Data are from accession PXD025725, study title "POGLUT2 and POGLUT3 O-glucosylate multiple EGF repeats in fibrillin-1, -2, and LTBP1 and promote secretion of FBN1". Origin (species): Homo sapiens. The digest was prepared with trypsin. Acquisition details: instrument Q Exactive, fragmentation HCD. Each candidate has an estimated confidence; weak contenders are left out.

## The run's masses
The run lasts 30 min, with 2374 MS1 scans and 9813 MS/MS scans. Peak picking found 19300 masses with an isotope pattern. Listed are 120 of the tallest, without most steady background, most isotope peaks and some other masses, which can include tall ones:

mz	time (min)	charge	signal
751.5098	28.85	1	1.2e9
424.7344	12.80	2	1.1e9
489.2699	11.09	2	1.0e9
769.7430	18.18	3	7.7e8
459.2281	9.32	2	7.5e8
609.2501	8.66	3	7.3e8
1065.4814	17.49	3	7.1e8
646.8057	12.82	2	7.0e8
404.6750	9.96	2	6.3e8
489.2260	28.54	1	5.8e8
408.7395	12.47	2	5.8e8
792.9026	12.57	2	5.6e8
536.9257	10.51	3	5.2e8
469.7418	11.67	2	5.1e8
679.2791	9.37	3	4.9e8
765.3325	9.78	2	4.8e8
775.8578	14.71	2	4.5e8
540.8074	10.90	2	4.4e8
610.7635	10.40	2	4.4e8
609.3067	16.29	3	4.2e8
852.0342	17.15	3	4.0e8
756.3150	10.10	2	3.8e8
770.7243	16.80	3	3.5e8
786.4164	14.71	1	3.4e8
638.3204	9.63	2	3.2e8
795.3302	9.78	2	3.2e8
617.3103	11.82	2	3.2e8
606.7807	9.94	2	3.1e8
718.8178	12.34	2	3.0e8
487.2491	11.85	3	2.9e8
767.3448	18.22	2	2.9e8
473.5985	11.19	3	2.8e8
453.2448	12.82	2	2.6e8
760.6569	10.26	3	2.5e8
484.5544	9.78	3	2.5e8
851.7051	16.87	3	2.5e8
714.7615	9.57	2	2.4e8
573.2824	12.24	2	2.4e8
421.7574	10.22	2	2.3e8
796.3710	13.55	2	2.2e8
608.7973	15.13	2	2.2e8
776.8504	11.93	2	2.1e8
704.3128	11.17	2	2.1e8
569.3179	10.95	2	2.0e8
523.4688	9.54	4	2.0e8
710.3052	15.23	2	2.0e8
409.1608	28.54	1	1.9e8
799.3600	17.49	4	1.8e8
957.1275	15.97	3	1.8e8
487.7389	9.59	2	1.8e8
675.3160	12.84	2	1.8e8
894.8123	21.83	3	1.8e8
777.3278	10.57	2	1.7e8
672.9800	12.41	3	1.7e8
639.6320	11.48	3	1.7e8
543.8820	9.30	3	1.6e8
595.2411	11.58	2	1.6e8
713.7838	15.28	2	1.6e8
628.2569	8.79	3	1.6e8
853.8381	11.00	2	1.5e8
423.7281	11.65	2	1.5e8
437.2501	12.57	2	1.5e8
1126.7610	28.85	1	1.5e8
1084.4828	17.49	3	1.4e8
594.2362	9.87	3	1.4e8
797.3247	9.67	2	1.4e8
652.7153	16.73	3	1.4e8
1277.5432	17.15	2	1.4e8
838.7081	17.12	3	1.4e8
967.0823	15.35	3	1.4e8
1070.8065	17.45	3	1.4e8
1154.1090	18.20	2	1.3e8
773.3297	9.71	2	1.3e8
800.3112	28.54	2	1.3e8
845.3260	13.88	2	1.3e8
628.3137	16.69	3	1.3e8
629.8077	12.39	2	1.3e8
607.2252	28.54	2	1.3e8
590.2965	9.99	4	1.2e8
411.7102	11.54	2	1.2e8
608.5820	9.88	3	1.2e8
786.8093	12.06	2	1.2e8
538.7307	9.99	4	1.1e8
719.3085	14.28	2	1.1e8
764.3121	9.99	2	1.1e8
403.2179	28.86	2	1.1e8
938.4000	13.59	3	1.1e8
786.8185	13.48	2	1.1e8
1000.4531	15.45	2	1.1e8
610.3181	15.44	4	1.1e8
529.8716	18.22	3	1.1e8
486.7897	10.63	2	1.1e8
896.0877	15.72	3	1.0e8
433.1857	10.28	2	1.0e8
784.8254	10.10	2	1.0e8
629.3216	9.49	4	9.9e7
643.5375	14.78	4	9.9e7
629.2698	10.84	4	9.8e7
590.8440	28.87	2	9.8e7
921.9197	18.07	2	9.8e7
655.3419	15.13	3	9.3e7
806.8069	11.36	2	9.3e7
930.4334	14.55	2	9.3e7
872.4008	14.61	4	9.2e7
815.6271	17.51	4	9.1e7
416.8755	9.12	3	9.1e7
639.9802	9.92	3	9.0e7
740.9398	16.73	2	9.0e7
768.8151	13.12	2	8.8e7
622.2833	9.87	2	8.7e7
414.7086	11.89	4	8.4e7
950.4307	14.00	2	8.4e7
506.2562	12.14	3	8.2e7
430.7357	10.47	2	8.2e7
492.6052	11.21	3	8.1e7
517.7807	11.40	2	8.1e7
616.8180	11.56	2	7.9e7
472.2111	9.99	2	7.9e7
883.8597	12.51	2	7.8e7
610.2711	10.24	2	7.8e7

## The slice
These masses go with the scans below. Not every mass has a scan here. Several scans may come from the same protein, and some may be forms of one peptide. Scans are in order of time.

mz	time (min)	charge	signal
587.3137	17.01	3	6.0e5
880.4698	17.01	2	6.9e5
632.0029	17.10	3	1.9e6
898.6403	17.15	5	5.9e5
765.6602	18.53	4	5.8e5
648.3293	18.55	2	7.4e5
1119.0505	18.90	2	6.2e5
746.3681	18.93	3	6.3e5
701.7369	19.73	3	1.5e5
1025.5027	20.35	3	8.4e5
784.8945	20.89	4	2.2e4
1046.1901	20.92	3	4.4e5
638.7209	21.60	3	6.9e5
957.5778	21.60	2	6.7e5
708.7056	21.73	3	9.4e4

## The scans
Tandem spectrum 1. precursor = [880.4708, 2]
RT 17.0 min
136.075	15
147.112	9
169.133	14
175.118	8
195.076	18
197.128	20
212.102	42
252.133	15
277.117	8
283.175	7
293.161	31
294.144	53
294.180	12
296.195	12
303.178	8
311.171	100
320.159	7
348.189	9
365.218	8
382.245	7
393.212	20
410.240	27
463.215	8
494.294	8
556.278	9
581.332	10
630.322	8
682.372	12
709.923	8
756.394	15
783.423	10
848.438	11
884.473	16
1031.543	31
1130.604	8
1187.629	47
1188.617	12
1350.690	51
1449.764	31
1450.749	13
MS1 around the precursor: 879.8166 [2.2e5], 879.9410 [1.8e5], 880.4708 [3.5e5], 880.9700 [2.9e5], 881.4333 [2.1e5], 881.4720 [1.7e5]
Peaks accounted for: b(3) at 311.171 | b(3)-NH3 at 294.144 | y(12) at 1350.690 | y(11) at 1187.629 | b(2) at 212.102 | y(9) at 1031.543 | y(13) at 1449.764 | b(3)-H2O at 293.161 | b(4) at 410.240 | b(4)-NH3 at 393.212 | int(PV) at 197.128 | b(2)-NH3 at 195.076 | y(8) at 884.473 | immonium Y at 136.075 | int(PV-CO) at 169.133 | int(PVV) at 296.195 | y(6) at 682.372 | y(2) at 294.180 | y(7) at 783.423 | y(5) at 581.332 | int(VFT) at 348.189 | b(5)-NH3 at 556.278 | y(1) at 147.112 | y(4) at 494.294 | b(6) at 630.322 | y(10) at 1130.604 | a(4) at 382.245 | int(VYG) at 320.159 | a(3) at 283.175
Proposed sequence: NPVVYGVFTTTSSIFK, probability 90%
From: Semaphorin-3D (SEMA3D, O95025)

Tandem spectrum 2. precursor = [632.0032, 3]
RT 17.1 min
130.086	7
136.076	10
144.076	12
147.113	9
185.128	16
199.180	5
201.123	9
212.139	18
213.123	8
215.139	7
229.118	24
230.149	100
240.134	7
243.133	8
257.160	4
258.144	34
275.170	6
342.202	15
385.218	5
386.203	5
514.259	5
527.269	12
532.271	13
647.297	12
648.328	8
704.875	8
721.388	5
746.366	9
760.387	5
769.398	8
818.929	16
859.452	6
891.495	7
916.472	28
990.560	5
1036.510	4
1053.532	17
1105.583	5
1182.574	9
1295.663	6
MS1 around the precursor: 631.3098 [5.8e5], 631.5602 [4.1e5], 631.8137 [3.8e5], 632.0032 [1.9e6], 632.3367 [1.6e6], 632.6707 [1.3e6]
Peaks accounted for: a(2) at 230.149 | b(2) at 258.144 | y(8) at 916.472 | int(VE) at 229.118 | y(9) at 1053.532 | y(14)++ at 818.929 | int(LVE) at 342.202 | y(4) at 532.271 | y(9)++ at 527.269 | y(5) at 647.297 | y(10) at 1182.574 | y(1) at 147.113 | int(VE-CO) at 201.123 | y(6) at 746.366 | int(EI) at 243.133 | y(13)++ at 769.398 | y(11)++ at 648.328 | y(12)++ at 704.875 | y(1)-NH3 at 130.086 | int(EI-CO) at 215.139 | b(2)-H2O at 240.134 | y(11) at 1295.663 | y(7) at 859.452 | y(2) at 275.170 | y(13)-H2O++ at 760.387 | y(3)-H2O at 385.218 | y(3)-NH3 at 386.203 | y(4)-H2O at 514.259 | y(9)-NH3 at 1036.510 | y(2)-H2O at 257.160
Proposed sequence: [Carbamidomethyl]-SLVEIIEHGLVDEQQK, probability 65%
From: Splicing factor 3B subunit 1 (SF3B1, O75533), if the peptide is right

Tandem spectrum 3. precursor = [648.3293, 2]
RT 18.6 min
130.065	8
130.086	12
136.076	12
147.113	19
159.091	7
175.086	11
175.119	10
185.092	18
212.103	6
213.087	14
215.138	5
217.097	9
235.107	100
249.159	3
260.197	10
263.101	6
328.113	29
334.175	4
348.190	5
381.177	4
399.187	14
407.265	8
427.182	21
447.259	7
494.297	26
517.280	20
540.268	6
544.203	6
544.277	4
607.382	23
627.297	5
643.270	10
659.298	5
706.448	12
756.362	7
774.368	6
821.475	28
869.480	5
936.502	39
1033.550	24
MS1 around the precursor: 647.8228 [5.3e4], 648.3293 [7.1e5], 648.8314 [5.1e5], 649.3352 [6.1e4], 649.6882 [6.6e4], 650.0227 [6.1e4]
Peaks accounted for: a(2) at 235.107 | y(8) at 936.502 | int(PDD) at 328.113 | y(7) at 821.475 | y(4) at 494.297 | y(9) at 1033.550 | y(5) at 607.382 | int(PDDV) at 427.182 | y(9)++ at 517.280 | y(1) at 147.113 | int(PD-CO) at 185.092 | int(PD) at 213.087 | y(6) at 706.448 | y(1)-NH3 at 130.086 | y(2) at 260.197 | y(3) at 407.265 | int(VISF) at 447.259 | b(2) at 263.101 | int(PDDVI) at 540.268 | int(ISF) at 348.190 | int(PDDVIS) at 627.297
Proposed sequence: DFPDDVISFIK, probability 99%
From: Semaphorin-3D (SEMA3D, O95025)

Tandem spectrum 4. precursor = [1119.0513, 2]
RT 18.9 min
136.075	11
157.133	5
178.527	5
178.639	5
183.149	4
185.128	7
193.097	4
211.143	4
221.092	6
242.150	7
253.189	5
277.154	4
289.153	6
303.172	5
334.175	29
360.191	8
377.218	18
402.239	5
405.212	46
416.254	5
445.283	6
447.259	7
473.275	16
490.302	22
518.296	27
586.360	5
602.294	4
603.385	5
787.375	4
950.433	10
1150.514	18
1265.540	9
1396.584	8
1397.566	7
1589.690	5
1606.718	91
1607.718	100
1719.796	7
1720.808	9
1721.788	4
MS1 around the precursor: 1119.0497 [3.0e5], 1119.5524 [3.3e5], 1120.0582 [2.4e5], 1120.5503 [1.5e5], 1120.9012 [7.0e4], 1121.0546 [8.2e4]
Peaks accounted for: y(13) isotope at 1607.718 | y(13) at 1606.718 | b(4) at 405.212 | int(IGY) at 334.175 | b(5) at 518.296 | a(5) at 490.302 | a(4) at 377.218 | y(9) at 1150.514 | immonium Y at 136.075 | y(7) at 950.433 | y(14) isotope at 1720.808 | y(10) at 1265.540 | y(11) at 1396.584 | int(IGYL) at 447.259 | b(2) at 185.128 | b(3) at 242.150 | y(14) at 1719.796 | int(GY) at 221.092 | y(13)-NH3 at 1589.690 | a(2) at 157.133 | int(YL) at 277.154 | int(IP) at 211.143 | int(IP-CO) at 183.149 | y(4) at 602.294 | y(6) at 787.375 | int(GY-CO) at 193.097
Proposed sequence: AIGYLIPLMDAEYANYYTR, probability 99%
From: Splicing factor 3B subunit 1 (SF3B1, O75533)

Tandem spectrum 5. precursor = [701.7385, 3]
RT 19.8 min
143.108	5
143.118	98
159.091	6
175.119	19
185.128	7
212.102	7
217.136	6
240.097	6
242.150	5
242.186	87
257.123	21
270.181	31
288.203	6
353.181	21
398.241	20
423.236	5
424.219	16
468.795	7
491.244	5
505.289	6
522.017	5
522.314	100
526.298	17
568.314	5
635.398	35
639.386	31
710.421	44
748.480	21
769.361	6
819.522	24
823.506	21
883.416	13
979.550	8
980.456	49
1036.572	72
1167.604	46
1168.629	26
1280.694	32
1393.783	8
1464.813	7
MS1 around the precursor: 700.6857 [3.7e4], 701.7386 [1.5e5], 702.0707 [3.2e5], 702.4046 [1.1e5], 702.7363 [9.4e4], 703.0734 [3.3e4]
Peaks accounted for: y(4) at 522.314 | a(1) at 143.118 | a(2) at 242.186 | y(9) at 1036.572 | y(10) at 1167.604 | b(6) at 710.421 | y(5) at 635.398 | y(11) at 1280.694 | b(5) at 639.386 | b(2) at 270.181 | y(7) at 819.522 | b(7) at 823.506 | y(6) at 748.480 | int(QQ) at 257.123 | b(3) at 398.241 | y(1) at 175.119 | b(4) at 526.298 | y(8) at 979.550 | y(12) at 1393.783 | int(IA) at 185.128 | y(13) at 1464.813 | y(2) at 288.203 | y(4)-NH3 at 505.289 | int(QI) at 242.150
Proposed sequence: [Carbamidomethyl]-IVQQIAILMGC[Carbamidomethyl]AILPHLR, probability 75%
From: Splicing factor 3B subunit 1 (SF3B1, O75533), if the peptide is right

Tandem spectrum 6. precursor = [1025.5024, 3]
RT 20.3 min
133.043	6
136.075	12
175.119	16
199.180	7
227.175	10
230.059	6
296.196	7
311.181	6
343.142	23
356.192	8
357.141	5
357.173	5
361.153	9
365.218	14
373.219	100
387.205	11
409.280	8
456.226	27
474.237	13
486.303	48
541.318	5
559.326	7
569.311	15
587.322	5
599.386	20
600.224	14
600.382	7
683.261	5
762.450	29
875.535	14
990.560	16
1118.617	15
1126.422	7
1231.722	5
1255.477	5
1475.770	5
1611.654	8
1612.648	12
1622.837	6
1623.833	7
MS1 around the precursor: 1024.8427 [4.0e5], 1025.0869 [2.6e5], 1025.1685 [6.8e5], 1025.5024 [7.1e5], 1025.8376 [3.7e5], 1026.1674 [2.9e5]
Peaks accounted for: y(3) at 373.219 | y(4) at 486.303 | y(6) at 762.450 | b(4)-H2O at 456.226 | int(IC[Carbamidomethyl]S-H2O) at 343.142 | y(5) at 599.386 | y(1) at 175.119 | y(8) at 990.560 | y(9) at 1118.617 | b(5)-H2O at 569.311 | y(7) at 875.535 | b(4) at 474.237 | immonium Y at 136.075 | b(3) at 387.205 | b(2) at 227.175 | int(IC[Carbamidomethyl]S) at 361.153 | y(3)-NH3 at 356.192 | a(2) at 199.180 | a(5) at 559.326 | y(13) isotope at 1623.833 | immonium C(cam) at 133.043 | y(13) at 1622.837 | y(12) at 1475.770 | b(5) at 587.322 | int(PGSD) at 357.141
Proposed sequence: LIC[Carbamidomethyl]SIPGSDGADTYFDELQDIYLLPTR with an M+2 precursor, probability 99%
From: Semaphorin-3D (SEMA3D, O95025)

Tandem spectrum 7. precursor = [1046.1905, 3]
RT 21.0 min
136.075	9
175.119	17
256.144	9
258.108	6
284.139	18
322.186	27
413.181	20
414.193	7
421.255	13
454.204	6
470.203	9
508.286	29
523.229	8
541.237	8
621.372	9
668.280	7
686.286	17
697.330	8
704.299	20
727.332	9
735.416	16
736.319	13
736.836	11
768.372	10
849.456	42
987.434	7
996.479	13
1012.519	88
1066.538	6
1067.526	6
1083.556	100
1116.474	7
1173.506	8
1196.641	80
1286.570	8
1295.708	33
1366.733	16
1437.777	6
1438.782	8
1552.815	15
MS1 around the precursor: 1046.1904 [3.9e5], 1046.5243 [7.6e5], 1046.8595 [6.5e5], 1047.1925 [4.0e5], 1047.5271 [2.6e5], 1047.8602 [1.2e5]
Peaks accounted for: y(9) at 1083.556 | y(8) at 1012.519 | y(10) at 1196.641 | y(7) at 849.456 | y(11) at 1295.708 | y(4) at 508.286 | y(2) at 322.186 | int(PWE) at 413.181 | b(7) at 704.299 | int(PW) at 284.139 | b(7)-H2O at 686.286 | y(1) at 175.119 | y(12) at 1366.733 | y(6) at 735.416 | y(14) at 1552.815 | y(3) at 421.255 | int(PWEG) at 470.203 | immonium Y at 136.075 | y(5) at 621.372 | int(PW-CO) at 256.144 | b(14)-H2O++ at 727.332 | int(PWEGLN) at 697.330 | y(13) isotope at 1438.782 | b(6) at 541.237 | b(6)-H2O at 523.229 | b(12) at 1286.570 | b(10) at 1116.474 | b(9) at 987.434 | y(13) at 1437.777 | y(9)-NH3 at 1066.538 | b(5) at 454.204 | int(DAA) at 258.108
Proposed sequence: ASHSASYPWEGLNALDAAVLAYNNLSVFR, probability 99%
From: Xaa-Arg dipeptidase (PM20D2, Q8IYS1)

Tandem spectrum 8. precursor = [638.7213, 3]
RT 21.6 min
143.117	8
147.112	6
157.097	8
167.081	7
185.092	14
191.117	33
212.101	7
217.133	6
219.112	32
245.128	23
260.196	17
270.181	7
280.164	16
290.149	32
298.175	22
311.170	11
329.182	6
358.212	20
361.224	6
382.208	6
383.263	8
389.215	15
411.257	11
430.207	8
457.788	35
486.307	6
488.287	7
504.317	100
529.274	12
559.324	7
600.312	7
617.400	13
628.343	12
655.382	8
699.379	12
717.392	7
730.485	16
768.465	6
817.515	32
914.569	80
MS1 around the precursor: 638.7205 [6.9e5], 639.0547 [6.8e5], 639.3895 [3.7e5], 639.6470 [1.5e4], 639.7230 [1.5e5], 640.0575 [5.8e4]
Peaks accounted for: y(4) at 504.317 | y(8) at 914.569 | y(8)++ at 457.788 | a(2) at 191.117 | b(2) at 219.112 | b(3) at 290.149 | y(7) at 817.515 | int(PF) at 245.128 | int(IPS) at 298.175 | int(LPF) at 358.212 | y(2) at 260.196 | y(6) at 730.485 | int(IPS-H2O) at 280.164 | b(4) at 389.215 | int(PS) at 185.092 | y(5) at 617.400 | b(7)-H2O at 628.343 | b(8)-H2O at 699.379 | int(IPSL) at 411.257 | int(PS-CO) at 157.097 | int(PSLLPF) at 655.382 | int(PS-H2O) at 167.081 | b(8) at 717.392 | int(AVV) at 270.181 | b(6) at 559.324 | b(5) at 488.287 | y(1) at 147.112 | a(4) at 361.224 | y(4)-H2O at 486.307 | int(PF-CO) at 217.133 | int(VASA) at 329.182
Proposed sequence: AFAVVASALGIPSLLPFLK, probability 99%
From: Splicing factor 3B subunit 1 (SF3B1, O75533)

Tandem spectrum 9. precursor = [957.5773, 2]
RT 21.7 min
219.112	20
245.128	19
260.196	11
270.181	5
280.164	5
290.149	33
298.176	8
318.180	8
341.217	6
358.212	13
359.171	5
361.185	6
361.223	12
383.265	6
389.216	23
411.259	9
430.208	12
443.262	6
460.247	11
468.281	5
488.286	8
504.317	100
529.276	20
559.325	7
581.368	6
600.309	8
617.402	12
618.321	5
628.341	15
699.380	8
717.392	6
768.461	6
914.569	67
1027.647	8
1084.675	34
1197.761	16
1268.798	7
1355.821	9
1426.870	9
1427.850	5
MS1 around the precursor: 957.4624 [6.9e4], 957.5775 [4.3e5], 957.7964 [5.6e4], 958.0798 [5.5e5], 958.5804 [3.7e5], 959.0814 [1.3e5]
Same neutral mass as scan 8, at another charge and at about the same time. The peaks in common include scan 8's b(4), b(5), b(6), b(8), y(2), y(4), y(5) and y(8).
Peaks accounted for: y(4) at 504.317 | y(8) at 914.569 | y(10) at 1084.675 | b(3) at 290.149 | b(4) at 389.216 | b(2) at 219.112 | int(PF) at 245.128 | y(11) at 1197.761 | b(7)-H2O at 628.341 | int(LPF) at 358.212 | y(5) at 617.402 | a(4) at 361.223 | y(2) at 260.196 | y(14) at 1426.870 | y(13) at 1355.821 | int(IPSL) at 411.259 | int(IPS) at 298.176 | int(FAV) at 318.180 | b(5) at 488.286 | y(9) at 1027.647 | b(8)-H2O at 699.380 | y(12) at 1268.798 | b(6) at 559.325 | int(AVVA) at 341.217 | b(8) at 717.392 | int(IPS-H2O) at 280.164 | int(AVV) at 270.181
Proposed sequence: AFAVVASALGIPSLLPFLK, probability 99%
From: Splicing factor 3B subunit 1 (SF3B1, O75533)

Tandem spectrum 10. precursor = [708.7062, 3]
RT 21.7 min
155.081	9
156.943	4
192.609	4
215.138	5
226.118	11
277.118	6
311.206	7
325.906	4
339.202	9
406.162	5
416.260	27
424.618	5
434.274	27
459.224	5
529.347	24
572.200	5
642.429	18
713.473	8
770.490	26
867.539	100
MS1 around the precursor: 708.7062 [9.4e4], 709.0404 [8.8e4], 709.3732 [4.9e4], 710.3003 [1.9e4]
Peaks accounted for: y(9) at 867.539 | y(4) at 416.260 | y(9)++ at 434.274 | y(8) at 770.490 | y(5) at 529.347 | y(6) at 642.429 | int(PGA) at 226.118 | int(LPGA) at 339.202 | int(PG) at 155.081 | y(7) at 713.473 | int(FE) at 277.118 | int(FEE) at 406.162 | a(2) at 215.138
Proposed sequence: ELFEEFDSFLPGAIIGIAR, probability 90%
From: Xyloside xylosyltransferase 1 (XXYLT1, Q8NBI6)

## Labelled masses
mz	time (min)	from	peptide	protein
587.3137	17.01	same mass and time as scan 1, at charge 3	NPVVYGVFTTTSSIFK	SEMA3D
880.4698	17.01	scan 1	NPVVYGVFTTTSSIFK	SEMA3D
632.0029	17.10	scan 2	[Carbamidomethyl]-SLVEIIEHGLVDEQQK (uncertain)	SF3B1, if the peptide is right
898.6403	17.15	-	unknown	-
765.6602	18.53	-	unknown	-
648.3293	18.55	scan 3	DFPDDVISFIK	SEMA3D
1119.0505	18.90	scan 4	AIGYLIPLMDAEYANYYTR	SF3B1
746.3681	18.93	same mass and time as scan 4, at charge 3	AIGYLIPLMDAEYANYYTR	SF3B1
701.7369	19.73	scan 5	[Carbamidomethyl]-IVQQIAILMGC[Carbamidomethyl]AILPHLR (uncertain)	SF3B1, if the peptide is right
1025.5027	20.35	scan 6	LIC[Carbamidomethyl]SIPGSDGADTYFDELQDIYLLPTR with an M+2 precursor	SEMA3D
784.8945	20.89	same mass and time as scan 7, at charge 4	ASHSASYPWEGLNALDAAVLAYNNLSVFR	PM20D2
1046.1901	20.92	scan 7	ASHSASYPWEGLNALDAAVLAYNNLSVFR	PM20D2
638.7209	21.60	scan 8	AFAVVASALGIPSLLPFLK	SF3B1
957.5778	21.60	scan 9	AFAVVASALGIPSLLPFLK	SF3B1
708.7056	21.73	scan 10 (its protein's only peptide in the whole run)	ELFEEFDSFLPGAIIGIAR	XXYLT1 (rests on one peptide)

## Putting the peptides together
- Scans 1, 3 and 6: 3 peptides of Semaphorin-3D (SEMA3D, O95025). These scans cover residues 308-334, 338-353 and 412-422 of its 777 residues.
- Scans 4, 8 and 9: 2 peptides of Splicing factor 3B subunit 1 (SF3B1, O75533). These scans cover residues 631-649 and 749-767 of its 1304 residues. Scans 2 and 5 may belong here too.